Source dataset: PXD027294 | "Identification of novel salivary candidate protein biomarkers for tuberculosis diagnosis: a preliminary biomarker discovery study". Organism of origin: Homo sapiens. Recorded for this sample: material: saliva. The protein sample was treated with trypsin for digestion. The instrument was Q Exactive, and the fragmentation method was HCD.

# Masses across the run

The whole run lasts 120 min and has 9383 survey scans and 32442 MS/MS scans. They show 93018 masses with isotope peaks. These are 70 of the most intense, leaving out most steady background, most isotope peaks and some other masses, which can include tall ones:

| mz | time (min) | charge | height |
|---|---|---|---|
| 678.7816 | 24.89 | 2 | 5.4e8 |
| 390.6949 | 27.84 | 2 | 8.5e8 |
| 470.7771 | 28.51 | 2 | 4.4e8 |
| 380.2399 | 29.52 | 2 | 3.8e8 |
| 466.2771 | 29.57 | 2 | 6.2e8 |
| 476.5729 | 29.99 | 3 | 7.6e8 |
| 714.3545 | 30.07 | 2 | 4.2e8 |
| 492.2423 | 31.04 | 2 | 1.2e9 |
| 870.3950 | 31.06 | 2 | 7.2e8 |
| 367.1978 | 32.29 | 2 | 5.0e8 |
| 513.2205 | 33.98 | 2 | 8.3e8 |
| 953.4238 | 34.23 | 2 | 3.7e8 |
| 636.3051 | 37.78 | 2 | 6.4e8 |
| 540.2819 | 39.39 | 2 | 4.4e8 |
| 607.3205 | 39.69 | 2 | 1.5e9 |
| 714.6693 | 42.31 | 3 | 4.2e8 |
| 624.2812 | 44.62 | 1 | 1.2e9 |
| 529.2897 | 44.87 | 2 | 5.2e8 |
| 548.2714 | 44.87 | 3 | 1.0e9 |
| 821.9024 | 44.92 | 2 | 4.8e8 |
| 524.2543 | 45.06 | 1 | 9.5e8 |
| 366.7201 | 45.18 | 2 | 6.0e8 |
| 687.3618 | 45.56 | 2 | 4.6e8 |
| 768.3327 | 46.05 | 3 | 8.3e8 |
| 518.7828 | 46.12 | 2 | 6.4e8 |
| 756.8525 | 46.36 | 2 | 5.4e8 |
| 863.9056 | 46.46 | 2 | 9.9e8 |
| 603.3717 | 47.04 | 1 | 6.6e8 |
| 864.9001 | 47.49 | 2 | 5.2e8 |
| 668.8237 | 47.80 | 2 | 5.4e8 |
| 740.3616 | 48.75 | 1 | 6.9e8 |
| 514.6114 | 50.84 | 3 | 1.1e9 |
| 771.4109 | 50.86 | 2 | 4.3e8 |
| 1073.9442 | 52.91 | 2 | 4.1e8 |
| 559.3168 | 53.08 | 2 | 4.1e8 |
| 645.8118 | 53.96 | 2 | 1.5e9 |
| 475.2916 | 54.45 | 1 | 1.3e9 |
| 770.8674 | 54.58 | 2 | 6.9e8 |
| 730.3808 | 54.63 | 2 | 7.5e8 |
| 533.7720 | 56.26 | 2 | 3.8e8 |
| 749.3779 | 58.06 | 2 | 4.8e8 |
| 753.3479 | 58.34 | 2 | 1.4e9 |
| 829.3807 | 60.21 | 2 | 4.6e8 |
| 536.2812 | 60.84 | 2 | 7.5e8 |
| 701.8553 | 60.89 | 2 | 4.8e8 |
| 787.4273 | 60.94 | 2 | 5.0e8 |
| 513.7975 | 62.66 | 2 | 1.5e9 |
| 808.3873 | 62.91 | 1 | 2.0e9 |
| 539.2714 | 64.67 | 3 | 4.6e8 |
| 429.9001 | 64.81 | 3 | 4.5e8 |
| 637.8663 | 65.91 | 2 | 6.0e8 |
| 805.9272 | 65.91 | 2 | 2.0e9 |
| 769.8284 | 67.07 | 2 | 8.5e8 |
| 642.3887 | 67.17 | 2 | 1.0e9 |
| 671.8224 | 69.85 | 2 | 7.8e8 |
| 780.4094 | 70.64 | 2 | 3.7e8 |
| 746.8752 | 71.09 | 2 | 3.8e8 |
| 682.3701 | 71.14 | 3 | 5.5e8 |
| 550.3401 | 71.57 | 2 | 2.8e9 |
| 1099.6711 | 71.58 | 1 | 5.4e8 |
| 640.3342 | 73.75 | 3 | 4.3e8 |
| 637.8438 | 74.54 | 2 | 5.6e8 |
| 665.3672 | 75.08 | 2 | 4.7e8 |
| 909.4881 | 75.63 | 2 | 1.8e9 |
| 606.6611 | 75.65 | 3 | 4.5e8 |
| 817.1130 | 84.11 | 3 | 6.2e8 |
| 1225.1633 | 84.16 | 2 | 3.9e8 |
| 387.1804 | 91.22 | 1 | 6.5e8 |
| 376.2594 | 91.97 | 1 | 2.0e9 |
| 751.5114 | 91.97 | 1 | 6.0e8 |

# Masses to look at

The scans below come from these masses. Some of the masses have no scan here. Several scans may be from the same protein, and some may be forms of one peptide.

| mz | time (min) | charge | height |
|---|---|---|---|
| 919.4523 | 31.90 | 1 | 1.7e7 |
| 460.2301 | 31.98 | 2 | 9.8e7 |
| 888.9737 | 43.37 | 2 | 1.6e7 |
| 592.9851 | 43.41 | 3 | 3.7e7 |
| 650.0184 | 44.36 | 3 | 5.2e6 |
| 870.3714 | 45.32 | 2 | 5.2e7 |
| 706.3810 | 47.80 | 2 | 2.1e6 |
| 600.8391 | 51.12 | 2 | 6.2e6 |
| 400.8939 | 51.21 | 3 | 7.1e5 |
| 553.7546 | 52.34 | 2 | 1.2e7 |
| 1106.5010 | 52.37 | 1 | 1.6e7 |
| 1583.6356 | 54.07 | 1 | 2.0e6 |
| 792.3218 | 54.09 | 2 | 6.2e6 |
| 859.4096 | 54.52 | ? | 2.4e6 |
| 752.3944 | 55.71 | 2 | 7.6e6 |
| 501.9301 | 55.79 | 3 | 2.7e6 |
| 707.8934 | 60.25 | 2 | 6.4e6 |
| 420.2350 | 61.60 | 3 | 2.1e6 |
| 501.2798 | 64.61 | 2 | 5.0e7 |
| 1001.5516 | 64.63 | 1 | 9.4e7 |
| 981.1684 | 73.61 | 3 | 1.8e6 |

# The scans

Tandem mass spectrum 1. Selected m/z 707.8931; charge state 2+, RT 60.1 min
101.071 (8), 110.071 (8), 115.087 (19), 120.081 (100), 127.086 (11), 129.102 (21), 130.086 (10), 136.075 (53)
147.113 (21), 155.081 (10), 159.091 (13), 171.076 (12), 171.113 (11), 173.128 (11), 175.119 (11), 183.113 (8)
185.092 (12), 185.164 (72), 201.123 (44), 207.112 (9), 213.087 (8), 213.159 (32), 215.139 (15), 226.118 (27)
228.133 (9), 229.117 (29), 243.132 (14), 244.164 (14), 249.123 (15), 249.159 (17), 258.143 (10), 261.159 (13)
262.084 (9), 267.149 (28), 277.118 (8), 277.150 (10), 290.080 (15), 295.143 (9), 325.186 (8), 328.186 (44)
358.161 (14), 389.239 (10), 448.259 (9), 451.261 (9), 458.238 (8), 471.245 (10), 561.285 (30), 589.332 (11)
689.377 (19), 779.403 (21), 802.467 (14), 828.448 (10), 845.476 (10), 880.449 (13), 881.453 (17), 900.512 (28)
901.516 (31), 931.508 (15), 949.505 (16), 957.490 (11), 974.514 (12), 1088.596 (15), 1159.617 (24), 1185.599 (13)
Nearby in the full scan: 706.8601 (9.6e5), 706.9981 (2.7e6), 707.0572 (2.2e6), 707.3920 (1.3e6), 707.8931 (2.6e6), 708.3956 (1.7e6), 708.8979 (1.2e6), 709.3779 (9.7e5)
Explained peaks:
129.102: y_1-H2O
130.086: y_1-NH3
147.113: y_1
185.164: a_2
213.159: b_2
258.143: y_2-H2O
328.186: b_3
358.161: internal-DLE
389.239: y_3
471.245: internal-LDLE
561.285: y_5
828.448: y_7-NH3
845.476: y_7
957.490: y_8-NH3
974.514: y_8
1185.599: y_10-NH3
Top hit: VLDLELK[+43.0058]GDIEK
Est. probability: 70%
Next best: another sequence or form 30%
From: Annexin A1 (ANXA1, P04083), if the peptide is right

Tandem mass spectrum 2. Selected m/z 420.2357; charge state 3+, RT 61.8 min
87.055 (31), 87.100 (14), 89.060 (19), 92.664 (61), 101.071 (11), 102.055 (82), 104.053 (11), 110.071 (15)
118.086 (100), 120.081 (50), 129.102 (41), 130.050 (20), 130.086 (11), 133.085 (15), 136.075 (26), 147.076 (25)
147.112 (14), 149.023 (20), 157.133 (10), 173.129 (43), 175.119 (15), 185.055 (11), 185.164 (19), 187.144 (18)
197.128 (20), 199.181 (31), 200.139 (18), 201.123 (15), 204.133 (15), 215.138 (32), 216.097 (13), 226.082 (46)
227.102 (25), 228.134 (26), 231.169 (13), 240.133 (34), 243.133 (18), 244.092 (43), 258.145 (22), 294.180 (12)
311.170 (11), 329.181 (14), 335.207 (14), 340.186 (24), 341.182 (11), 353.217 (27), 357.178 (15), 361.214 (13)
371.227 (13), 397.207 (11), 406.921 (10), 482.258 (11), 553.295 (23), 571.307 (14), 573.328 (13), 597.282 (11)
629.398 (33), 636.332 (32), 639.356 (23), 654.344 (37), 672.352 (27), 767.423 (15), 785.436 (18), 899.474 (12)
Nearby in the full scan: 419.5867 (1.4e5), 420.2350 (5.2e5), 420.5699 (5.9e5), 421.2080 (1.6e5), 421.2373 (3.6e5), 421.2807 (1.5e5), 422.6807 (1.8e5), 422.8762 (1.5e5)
Explained peaks:
87.055: Imm-N
102.055: a_1
118.086: y_1
231.169: y_2
240.133: b_2-H2O
258.145: b_2
311.170: internal-TIN-H2O
329.181: internal-TIN
353.217: b_3-H2O
357.178: internal-INE
371.227: b_3
482.258: b_4-H2O
553.295: b_5-H2O
571.307: b_5
654.344: b_6-H2O
672.352: b_6
767.423: b_7-H2O
785.436: b_7
899.474: b_8
Top hit: EKLEATINELV
Est. probability: 99%
From: Thioredoxin (TXN, P10599)

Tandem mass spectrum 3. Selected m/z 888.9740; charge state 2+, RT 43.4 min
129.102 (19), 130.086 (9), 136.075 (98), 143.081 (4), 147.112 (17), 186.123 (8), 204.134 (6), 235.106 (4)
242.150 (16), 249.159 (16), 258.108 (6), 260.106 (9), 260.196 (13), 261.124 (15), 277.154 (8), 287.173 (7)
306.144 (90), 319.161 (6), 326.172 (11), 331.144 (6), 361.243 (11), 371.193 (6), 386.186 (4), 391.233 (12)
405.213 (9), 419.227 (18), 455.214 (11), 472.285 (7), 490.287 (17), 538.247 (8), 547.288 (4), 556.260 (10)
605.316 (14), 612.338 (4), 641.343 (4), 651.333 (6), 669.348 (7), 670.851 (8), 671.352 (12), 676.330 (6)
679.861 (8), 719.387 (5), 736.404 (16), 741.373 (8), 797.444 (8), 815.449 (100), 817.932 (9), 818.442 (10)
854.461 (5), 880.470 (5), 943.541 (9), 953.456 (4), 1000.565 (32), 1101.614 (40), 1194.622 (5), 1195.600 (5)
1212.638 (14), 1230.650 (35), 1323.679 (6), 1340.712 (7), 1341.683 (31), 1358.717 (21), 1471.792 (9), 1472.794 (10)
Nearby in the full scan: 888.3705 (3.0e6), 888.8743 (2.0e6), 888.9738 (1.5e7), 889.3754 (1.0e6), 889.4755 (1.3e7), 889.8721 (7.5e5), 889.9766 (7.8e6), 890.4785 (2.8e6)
Explained peaks:
129.102: y_1-H2O
130.086: y_1-NH3
136.075: Imm-Y
143.081: b_2
147.112: y_1
186.123: internal-GK
235.106: internal-AY
242.150: internal-LQ
249.159: internal-YL-CO
258.108: internal-QE
260.196: y_2
277.154: internal-YL
287.173: internal-TGK
306.144: b_3
326.172: internal-PLD
361.243: y_3
371.193: internal-LQE
391.233: a_4
405.213: internal-YLQ
419.227: b_4
455.214: internal-PLDE
490.287: y_4
547.288: b_5
556.260: internal-PLDET
605.316: y_5
669.348: internal-PLDETL
670.851: y_12-H2O++
671.352: y_12-NH3++
676.330: b_6
679.861: y_12++
736.404: y_13++
797.444: y_7-H2O
815.449: y_7
817.932: y_14++
880.470: p-NH3++
943.541: y_8
1000.565: y_9
1101.614: y_10
1212.638: y_11-H2O
1230.650: y_11
1340.712: y_12-H2O
1341.683: y_12-NH3
1358.717: y_12
1471.792: y_13
1472.794: y_13 isotope
Top hit: AAYLQETGKPLDETLK
Est. probability: 99%
From: Annexin A1 (ANXA1, P04083)

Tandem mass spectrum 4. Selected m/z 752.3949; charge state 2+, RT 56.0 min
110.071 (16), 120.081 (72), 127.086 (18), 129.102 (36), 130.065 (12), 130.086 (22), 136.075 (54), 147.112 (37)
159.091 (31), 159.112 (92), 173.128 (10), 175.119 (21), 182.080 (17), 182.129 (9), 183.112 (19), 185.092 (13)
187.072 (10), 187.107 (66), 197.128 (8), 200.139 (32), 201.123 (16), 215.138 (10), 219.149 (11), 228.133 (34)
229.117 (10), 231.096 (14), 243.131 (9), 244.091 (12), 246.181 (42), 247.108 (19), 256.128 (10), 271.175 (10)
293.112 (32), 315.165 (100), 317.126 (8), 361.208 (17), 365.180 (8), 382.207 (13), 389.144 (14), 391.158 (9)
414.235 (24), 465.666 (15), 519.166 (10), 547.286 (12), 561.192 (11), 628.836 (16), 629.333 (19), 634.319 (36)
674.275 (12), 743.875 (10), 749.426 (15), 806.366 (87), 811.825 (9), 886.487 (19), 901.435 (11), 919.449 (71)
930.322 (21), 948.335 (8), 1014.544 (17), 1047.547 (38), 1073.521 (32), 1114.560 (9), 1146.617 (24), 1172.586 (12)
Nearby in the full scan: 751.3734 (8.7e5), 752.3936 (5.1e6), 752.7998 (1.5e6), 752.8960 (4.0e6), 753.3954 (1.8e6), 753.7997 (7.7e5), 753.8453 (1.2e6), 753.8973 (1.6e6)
Explained peaks:
129.102: y_1-H2O
130.086: y_1-NH3
147.112: y_1
159.091: Imm-W
159.112: a_2
187.107: b_2
200.139: internal-VQ-CO
228.133: internal-VQ
246.181: y_2
271.175: internal-VK[+43.0058]
315.165: b_3
361.208: y_3
389.144: internal-DSW
414.235: b_4
547.286: y_4
634.319: y_5
743.875: p-NH3++
806.366: y_7
901.435: y_8-H2O
919.449: y_8
1073.521: y_9-NH3
1172.586: y_10-NH3
Top hit: SVQVK[+43.0058]LGDSWDVK
Est. probability: 90%
From: Pancreatic adenocarcinoma up-regulated factor (ZG16B, Q96DA0)

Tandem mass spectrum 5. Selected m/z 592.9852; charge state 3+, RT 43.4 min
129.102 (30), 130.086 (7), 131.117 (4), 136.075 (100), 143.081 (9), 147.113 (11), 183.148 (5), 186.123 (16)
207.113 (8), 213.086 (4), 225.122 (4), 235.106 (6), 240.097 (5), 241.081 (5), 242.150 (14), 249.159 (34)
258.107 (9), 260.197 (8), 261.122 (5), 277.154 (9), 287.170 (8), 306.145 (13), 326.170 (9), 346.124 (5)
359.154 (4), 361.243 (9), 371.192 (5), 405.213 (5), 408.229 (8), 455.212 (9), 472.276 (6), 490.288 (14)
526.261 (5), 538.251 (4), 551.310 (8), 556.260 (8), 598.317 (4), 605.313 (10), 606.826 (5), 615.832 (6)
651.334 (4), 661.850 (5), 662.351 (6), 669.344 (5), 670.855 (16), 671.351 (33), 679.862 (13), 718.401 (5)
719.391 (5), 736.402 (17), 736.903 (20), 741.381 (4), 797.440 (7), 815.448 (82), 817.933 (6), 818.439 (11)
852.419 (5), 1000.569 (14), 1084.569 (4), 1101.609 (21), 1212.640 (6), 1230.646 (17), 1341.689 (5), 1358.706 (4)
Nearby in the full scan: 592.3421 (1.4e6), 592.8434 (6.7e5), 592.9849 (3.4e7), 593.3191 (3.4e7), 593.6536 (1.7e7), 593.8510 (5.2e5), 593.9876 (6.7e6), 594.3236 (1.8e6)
The same neutral mass as scan 3, in a different charge state and at about the same time. Recurring here: that scan's y_7, y_9, y_10, y_11, y_12, y_12++, y_13++ and y_14++.
Explained peaks:
129.102: y_1-H2O
130.086: y_1-NH3
136.075: Imm-Y
143.081: b_2
147.113: y_1
186.123: internal-GK
207.113: internal-AY-CO
235.106: internal-AY
240.097: internal-QE-H2O
242.150: internal-LQ
249.159: internal-YL-CO
258.107: internal-QE
260.197: y_2
277.154: internal-YL
287.170: internal-TGK
306.145: b_3
326.170: internal-PLD
346.124: internal-DET
359.154: internal-QET
361.243: y_3
371.192: internal-LQE
405.213: internal-YLQ
408.229: y_7++
455.212: internal-PLDE
472.276: y_8++
490.288: y_4
551.310: y_10++
556.260: internal-PLDET
605.313: y_5
606.826: y_11-H2O++
615.832: y_11++
669.344: internal-PLDETL
670.855: y_12-H2O++
671.351: y_12-NH3++
679.862: y_12++
718.401: y_6
736.402: y_13++
736.903: y_13++ isotope
797.440: y_7-H2O
815.448: y_7
817.933: y_14++
818.439: y_14++ isotope
1000.569: y_9
1101.609: y_10
1212.640: y_11-H2O
1230.646: y_11
1341.689: y_12-NH3
1358.706: y_12
Top hit: AAYLQETGKPLDETLK
Est. probability: 99%
From: Annexin A1 (ANXA1, P04083)

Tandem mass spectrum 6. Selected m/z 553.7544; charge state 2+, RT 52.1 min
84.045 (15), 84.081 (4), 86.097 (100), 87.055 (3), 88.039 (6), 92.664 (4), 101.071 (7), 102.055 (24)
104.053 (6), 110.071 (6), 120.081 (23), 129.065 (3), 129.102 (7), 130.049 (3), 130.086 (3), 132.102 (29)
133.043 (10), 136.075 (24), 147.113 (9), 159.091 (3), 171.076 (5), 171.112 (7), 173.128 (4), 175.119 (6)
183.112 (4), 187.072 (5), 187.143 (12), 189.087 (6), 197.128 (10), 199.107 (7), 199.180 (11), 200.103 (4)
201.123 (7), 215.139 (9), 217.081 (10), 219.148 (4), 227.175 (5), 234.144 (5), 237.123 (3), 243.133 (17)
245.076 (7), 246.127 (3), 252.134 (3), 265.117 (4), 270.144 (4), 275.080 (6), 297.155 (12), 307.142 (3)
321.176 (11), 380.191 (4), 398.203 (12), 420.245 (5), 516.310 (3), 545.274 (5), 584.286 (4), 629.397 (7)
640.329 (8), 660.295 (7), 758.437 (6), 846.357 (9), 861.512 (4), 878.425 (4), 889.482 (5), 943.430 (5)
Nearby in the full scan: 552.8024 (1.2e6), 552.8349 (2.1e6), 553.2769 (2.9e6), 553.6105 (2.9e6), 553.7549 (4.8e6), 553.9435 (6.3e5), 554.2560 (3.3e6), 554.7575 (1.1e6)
Explained peaks:
84.045: Imm-E-H2O
86.097: Imm-L/I
88.039: Imm-D
101.071: Imm-Q
102.055: Imm-E
120.081: Imm-F
132.102: y_1
171.112: a_2
187.072: internal-DA
199.107: b_2
200.103: internal-AQ
217.081: internal-DE-CO
243.133: y_2-H2O
245.076: internal-DE
252.134: b_3-H2O
270.144: b_3
297.155: internal-PAQ
380.191: b_4-H2O
398.203: b_4
545.274: b_5
660.295: b_6
846.357: b_8
Top hit: TPAQFDADEL
Est. probability: 99%
From: Annexin A1 (ANXA1, P04083)

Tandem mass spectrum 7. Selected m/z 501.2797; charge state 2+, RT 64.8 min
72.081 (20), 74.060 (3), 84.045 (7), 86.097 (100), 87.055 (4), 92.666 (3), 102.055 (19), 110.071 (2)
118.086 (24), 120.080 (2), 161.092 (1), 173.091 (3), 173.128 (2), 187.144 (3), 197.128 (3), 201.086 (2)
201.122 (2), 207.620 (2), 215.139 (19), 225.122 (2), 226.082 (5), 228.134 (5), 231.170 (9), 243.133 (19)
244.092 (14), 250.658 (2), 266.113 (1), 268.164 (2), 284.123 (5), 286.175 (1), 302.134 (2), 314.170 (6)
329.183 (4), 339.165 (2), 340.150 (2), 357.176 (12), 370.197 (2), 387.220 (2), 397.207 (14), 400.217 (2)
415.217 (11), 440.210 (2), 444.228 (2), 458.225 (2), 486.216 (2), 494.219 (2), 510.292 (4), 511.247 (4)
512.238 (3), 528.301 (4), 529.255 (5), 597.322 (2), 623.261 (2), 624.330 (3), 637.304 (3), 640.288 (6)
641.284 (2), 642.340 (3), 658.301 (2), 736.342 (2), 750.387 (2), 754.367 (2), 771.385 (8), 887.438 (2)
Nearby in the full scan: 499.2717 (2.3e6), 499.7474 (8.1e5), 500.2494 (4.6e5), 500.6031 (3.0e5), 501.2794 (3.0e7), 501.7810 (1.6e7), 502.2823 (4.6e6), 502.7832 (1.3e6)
Relative to scan 2, this peptide measures about 257.14 Da lighter. Shared peaks include that scan's y_1 and y_2. Moved by the same mass: that scan's b_5 to 314.170 (b_3 here), b_6 to 415.217 (b_4 here), b_7 to 528.301 (b_5 here), b_8 to 642.340 (b_6 here).
Explained peaks:
72.081: Imm-V
74.060: Imm-T
84.045: Imm-E-H2O
86.097: Imm-L/I
87.055: Imm-N
102.055: Imm-E
118.086: y_1
173.091: internal-AT
201.086: internal-EA
215.139: a_2
225.122: b_2-H2O
226.082: internal-NE-H2O
228.134: internal-IN
231.170: y_2
243.133: b_2
244.092: internal-NE
284.123: internal-EAT-H2O
286.175: a_3
302.134: internal-EAT
314.170: b_3
329.183: internal-TIN
339.165: internal-INE-H2O
357.176: internal-INE
387.220: a_4
397.207: b_4-H2O
400.217: internal-ATIN
415.217: b_4
458.225: internal-TINE
510.292: b_5-H2O
528.301: b_5
624.330: b_6-H2O
642.340: b_6
771.385: b_7
Top hit: LEATINELV
Est. probability: 99%
From: Thioredoxin (TXN, P10599)

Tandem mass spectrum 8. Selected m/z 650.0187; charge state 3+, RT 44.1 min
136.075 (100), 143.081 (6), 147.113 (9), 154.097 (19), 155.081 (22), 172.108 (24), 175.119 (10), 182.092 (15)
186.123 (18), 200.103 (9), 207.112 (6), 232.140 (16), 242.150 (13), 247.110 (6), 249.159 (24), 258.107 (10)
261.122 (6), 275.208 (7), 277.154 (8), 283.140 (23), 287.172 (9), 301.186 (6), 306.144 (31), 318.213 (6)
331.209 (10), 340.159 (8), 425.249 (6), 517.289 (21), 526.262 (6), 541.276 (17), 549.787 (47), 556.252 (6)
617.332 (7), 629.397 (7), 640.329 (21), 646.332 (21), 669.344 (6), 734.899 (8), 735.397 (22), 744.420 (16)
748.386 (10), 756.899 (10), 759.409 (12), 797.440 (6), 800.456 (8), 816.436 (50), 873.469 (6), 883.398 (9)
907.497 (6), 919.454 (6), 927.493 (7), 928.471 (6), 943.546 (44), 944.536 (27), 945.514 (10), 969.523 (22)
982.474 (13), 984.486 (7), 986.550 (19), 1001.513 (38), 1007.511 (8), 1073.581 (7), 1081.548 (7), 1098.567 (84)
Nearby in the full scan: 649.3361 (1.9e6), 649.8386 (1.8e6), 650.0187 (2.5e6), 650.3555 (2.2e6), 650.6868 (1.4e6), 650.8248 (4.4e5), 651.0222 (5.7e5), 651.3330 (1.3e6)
Explained peaks:
136.075: Imm-Y
143.081: b_2
147.113: y_1
301.186: y_2-NH3
306.144: b_3
318.213: y_2
756.899: y_13-NH3++
969.523: y_8-NH3
986.550: y_8
Top hit: AAYLQETGKPLDETLK[+43.0058]K
Est. probability: 35%
Next best: another sequence or form 65%
From: Annexin A1 (ANXA1, P04083), if the peptide is right

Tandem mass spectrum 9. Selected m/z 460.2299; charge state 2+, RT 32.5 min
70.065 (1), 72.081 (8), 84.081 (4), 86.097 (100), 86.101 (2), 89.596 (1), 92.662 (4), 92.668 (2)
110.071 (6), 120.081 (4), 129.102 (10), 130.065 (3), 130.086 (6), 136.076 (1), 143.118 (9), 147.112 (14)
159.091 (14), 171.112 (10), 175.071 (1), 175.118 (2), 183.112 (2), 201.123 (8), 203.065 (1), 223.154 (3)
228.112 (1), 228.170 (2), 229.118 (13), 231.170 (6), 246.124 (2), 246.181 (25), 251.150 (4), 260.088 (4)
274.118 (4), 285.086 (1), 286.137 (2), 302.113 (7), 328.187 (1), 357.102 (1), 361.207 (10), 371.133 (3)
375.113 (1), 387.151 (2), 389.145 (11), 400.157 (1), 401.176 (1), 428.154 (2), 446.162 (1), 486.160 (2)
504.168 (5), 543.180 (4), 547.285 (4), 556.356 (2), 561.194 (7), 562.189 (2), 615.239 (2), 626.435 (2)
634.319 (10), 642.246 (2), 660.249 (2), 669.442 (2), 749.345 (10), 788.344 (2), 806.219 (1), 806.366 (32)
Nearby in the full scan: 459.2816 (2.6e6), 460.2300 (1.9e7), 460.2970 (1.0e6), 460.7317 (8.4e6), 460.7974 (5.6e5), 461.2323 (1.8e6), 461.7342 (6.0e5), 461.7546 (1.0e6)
Against scan 4, this peptide measures about 584.33 Da lighter. Shared peaks include scan 4's y_1, y_2, y_3, y_4, y_5 and y_7.
Explained peaks:
72.081: Imm-V
84.081: Imm-K-NH3
86.097: Imm-L/I
129.102: y_1-H2O
130.086: y_1-NH3
143.118: a_2
147.112: y_1
159.091: Imm-W
171.112: b_2
175.071: internal-DS-CO
203.065: internal-DS
228.170: y_2-H2O
246.124: internal-SW-CO
246.181: y_2
260.088: internal-GDS
274.118: internal-SW
286.137: b_3
302.113: internal-WD
361.207: y_3
371.133: internal-DSW-H2O
389.145: internal-DSW
446.162: internal-GDSW
504.168: internal-DSWD
547.285: y_4
634.319: y_5
749.345: y_6
806.366: y_7
Top hit: LGDSWDVK
Est. probability: 99%
From: Pancreatic adenocarcinoma up-regulated factor (ZG16B, Q96DA0)

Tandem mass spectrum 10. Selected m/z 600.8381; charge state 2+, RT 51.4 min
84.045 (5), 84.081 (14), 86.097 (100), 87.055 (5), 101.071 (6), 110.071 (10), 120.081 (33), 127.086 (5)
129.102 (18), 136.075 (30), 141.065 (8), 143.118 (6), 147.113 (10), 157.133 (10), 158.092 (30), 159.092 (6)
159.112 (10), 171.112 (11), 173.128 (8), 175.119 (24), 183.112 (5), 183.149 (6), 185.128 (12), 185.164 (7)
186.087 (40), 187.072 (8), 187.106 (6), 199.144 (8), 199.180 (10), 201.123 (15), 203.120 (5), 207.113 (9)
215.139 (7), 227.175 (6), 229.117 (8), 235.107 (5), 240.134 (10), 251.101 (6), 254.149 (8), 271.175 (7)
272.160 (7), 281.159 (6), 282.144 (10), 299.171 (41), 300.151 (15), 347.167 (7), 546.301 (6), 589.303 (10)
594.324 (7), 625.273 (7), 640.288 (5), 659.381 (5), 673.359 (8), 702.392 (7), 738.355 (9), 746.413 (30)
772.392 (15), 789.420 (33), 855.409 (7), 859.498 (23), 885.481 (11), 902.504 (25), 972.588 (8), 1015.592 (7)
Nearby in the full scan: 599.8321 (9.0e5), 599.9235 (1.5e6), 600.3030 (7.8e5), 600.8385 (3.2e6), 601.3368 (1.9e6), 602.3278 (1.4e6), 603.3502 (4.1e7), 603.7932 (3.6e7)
Explained peaks:
86.097: Imm-L/I
87.055: a_1
157.133: internal-AL-CO
158.092: a_2
173.128: internal-LS-CO
175.119: y_1
183.112: internal-LS-H2O
185.128: internal-AL
186.087: b_2
199.180: internal-LL-CO
201.123: internal-LS
227.175: internal-LL
254.149: internal-SLA-H2O
271.175: a_3
272.160: internal-SLA
281.159: b_3-H2O
282.144: b_3-NH3
299.171: b_3
347.167: y_3
589.303: y_5
702.392: y_6
772.392: y_7-NH3
789.420: y_7
885.481: y_8-NH3
902.504: y_8
1015.592: y_9
Top hit: NALLSLAK[+43.0058]GDR
Est. probability: 85%
Next best: another sequence or form 15%
From: Annexin A1 (ANXA1, P04083)

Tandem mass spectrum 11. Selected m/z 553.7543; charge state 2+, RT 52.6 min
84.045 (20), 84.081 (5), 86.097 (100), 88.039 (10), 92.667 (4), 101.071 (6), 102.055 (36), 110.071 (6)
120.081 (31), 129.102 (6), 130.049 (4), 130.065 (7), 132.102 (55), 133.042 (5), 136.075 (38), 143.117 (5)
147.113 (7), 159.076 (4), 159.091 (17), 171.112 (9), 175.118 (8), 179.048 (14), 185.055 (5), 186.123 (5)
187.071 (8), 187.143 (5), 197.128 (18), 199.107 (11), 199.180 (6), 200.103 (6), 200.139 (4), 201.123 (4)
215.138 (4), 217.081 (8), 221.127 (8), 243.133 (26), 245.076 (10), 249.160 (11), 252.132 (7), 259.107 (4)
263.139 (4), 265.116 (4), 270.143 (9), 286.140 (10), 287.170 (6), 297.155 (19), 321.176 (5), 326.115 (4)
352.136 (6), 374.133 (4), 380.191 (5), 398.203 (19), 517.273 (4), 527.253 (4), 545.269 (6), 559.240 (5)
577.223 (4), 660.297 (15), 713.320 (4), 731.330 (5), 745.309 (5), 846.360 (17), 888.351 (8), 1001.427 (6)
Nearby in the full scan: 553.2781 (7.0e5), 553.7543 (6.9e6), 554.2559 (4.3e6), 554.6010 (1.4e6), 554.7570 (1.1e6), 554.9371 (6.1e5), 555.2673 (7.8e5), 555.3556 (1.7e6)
The same precursor as scan 6. Recurring here: that scan's b_2, b_3, b_4, b_5, b_6, b_8 and y_1.
Explained peaks:
84.045: Imm-E-H2O
86.097: Imm-L/I
88.039: Imm-D
101.071: Imm-Q
102.055: Imm-E
120.081: Imm-F
132.102: y_1
159.076: internal-DA-CO
171.112: a_2
187.071: internal-DA
199.107: b_2
200.103: internal-AQ
217.081: internal-DE-CO
243.133: y_2-H2O
245.076: internal-DE
252.132: b_3-H2O
270.143: b_3
297.155: internal-PAQ
380.191: b_4-H2O
398.203: b_4
517.273: a_5
545.269: b_5
660.297: b_6
713.320: b_7-H2O
731.330: b_7
846.360: b_8
Top hit: TPAQFDADEL
Est. probability: 99%
From: Annexin A1 (ANXA1, P04083)

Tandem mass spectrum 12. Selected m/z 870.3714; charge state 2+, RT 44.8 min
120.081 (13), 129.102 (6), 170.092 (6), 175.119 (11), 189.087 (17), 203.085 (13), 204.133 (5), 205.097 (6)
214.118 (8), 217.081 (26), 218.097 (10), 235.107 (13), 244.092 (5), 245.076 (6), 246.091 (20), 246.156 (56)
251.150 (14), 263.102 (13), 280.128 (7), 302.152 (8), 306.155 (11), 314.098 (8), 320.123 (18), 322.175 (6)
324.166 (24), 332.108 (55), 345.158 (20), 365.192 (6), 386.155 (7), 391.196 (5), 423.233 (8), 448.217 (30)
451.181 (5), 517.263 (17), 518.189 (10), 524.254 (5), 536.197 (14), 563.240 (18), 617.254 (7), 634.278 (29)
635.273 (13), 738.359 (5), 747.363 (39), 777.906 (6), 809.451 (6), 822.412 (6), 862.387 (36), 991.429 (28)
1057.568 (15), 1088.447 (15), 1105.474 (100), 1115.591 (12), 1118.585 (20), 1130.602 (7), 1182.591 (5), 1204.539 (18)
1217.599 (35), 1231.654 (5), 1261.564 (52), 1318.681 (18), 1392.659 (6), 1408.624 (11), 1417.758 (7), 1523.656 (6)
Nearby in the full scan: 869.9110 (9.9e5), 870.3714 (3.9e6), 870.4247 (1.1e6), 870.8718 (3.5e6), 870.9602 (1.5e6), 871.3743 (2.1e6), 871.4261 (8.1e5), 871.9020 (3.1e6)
Explained peaks:
120.081: Imm-F
175.119: y_1
189.087: a_2
205.097: internal-FG
214.118: internal-VN
217.081: b_2
235.107: internal-DF-CO
244.092: internal-NE
245.076: internal-ED
246.156: y_2
263.102: internal-DF
314.098: b_3-H2O
320.123: internal-DFG
332.108: b_3
448.217: y_4
518.189: b_5-H2O
536.197: b_5
563.240: y_5
617.254: b_6-H2O
634.278: y_6
747.363: y_7
862.387: y_8
991.429: y_9
1088.447: b_10-H2O
1105.474: y_10
1204.539: y_11
1261.564: y_12
1408.624: y_13
1523.656: y_14
Top hit: SEDFGVNEDLADSDAR
Est. probability: 99%
From: Annexin A1 (ANXA1, P04083)

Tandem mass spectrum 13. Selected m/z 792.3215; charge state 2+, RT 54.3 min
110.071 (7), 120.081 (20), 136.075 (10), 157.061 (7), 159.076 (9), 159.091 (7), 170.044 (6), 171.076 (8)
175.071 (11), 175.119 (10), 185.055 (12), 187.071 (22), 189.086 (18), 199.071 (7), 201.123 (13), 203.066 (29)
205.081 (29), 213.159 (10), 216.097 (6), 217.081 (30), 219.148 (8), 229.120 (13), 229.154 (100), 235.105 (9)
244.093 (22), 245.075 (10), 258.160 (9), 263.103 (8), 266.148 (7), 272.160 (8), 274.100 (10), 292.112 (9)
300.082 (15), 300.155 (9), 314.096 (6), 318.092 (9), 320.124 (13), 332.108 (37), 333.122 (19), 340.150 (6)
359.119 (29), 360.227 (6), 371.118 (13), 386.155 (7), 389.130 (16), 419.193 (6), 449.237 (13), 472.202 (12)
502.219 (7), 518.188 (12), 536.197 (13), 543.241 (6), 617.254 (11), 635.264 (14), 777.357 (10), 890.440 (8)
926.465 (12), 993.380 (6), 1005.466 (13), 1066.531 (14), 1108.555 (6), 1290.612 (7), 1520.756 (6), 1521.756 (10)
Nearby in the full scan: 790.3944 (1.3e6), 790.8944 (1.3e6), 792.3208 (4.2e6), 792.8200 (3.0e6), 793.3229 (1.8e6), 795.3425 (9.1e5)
Relative to scan 12, the neutral mass is about 156.10 Da lighter. The peaks in common include that scan's b_2, b_3 and b_5. Moved by the same mass: that scan's y_4 to 292.112 (y_3 here).
Explained peaks:
120.081: Imm-F
187.071: y_2-H2O
189.086: a_2
199.071: b_2-H2O
205.081: y_2
217.081: b_2
274.100: y_3-H2O
292.112: y_3
300.082: internal-DSD-H2O
300.155: internal-DLA
314.096: b_3-H2O
318.092: internal-DSD
320.124: internal-DFG
332.108: b_3
359.119: internal-NED
389.130: y_4-H2O
419.193: internal-DFGV
472.202: internal-NEDL
518.188: b_5-H2O
536.197: b_5
617.254: b_6-H2O
635.264: b_6
993.380: b_9
Top hit: SEDFGVNEDLADSDA
Est. probability: 99%
From: Annexin A1 (ANXA1, P04083)

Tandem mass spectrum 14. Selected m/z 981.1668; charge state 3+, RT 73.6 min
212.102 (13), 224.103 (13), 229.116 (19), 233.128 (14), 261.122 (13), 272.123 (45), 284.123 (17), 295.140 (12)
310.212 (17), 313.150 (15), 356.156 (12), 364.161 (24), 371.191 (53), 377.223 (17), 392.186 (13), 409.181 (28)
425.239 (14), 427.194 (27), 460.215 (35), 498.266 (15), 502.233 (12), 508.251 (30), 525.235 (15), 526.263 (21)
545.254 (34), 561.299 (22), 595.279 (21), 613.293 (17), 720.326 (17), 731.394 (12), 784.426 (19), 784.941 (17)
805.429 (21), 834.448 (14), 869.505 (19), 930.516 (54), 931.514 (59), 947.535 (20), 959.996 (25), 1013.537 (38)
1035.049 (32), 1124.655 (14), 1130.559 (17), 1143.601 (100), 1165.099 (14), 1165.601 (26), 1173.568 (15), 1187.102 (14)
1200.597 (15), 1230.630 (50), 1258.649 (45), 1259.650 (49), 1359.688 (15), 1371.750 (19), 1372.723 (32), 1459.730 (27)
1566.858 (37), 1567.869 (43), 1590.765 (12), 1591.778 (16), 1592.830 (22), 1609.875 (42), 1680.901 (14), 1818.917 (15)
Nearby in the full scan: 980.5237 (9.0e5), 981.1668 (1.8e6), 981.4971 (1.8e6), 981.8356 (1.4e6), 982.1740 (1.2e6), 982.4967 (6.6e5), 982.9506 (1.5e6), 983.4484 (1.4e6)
Explained peaks:
212.102: b_3
272.123: internal-PSS
313.150: internal-PGSA
356.156: b_5
377.223: y_3
409.181: b_6-H2O
427.194: b_6
498.266: a_7
508.251: b_7-H2O
526.263: b_7
595.279: b_8-H2O
613.293: b_8
805.429: y_15++
869.505: y_7
1035.049: y_19++
1124.655: y_10
1165.099: y_21++
1165.601: y_21++ isotope
1592.830: y_15-NH3
1609.875: y_15
Top hit: GGPGSAVSPYPTFNPSSDVAALHK[+43.0058]AIMVK
Est. probability: 40%
Next best: another sequence or form 60%
From: Annexin A1 (ANXA1, P04083), if the peptide is right

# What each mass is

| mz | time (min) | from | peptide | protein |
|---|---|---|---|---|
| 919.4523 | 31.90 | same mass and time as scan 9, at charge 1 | LGDSWDVK | ZG16B |
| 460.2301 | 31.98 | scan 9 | LGDSWDVK | ZG16B |
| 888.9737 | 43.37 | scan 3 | AAYLQETGKPLDETLK | ANXA1 |
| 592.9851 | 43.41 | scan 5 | AAYLQETGKPLDETLK | ANXA1 |
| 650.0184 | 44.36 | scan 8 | AAYLQETGKPLDETLK[+43.0058]K (only a guess) | ANXA1, if the peptide is right |
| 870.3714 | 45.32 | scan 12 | SEDFGVNEDLADSDAR | ANXA1 |
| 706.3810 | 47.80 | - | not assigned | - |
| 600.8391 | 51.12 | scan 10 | NALLSLAK[+43.0058]GDR | ANXA1 |
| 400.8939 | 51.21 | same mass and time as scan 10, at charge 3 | NALLSLAK[+43.0058]GDR | ANXA1 |
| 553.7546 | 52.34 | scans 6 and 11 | TPAQFDADEL | ANXA1 |
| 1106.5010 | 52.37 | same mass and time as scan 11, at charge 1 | TPAQFDADEL | ANXA1 |
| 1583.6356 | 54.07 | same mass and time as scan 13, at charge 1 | SEDFGVNEDLADSDA | ANXA1 |
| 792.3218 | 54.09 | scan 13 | SEDFGVNEDLADSDA | ANXA1 |
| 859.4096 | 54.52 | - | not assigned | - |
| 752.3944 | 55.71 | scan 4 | SVQVK[+43.0058]LGDSWDVK | ZG16B |
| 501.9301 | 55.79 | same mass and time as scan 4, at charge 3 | SVQVK[+43.0058]LGDSWDVK | ZG16B |
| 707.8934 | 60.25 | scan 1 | VLDLELK[+43.0058]GDIEK (uncertain) | ANXA1, if the peptide is right |
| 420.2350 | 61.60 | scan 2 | EKLEATINELV | TXN |
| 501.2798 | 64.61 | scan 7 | LEATINELV | TXN |
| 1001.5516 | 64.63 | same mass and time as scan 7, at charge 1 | LEATINELV | TXN |
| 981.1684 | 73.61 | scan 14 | GGPGSAVSPYPTFNPSSDVAALHK[+43.0058]AIMVK (only a guess) | ANXA1, if the peptide is right |

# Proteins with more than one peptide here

- Scans 2 and 7: 2 peptides of Thioredoxin (TXN, P10599). These scans cover residues 95-105 of its 105 residues.
- Scans 3, 5, 6, 10, 11, 12 and 13: 5 peptides of Annexin A1 (ANXA1, P04083). These scans cover residues 82-97, 114-123 and 178-204 of its 346 residues. Scans 1, 8 and 14 may belong here too.
- Scans 4 and 9: 2 peptides of Pancreatic adenocarcinoma up-regulated factor (ZG16B, Q96DA0). These scans cover residues 52-64 of its 172 residues.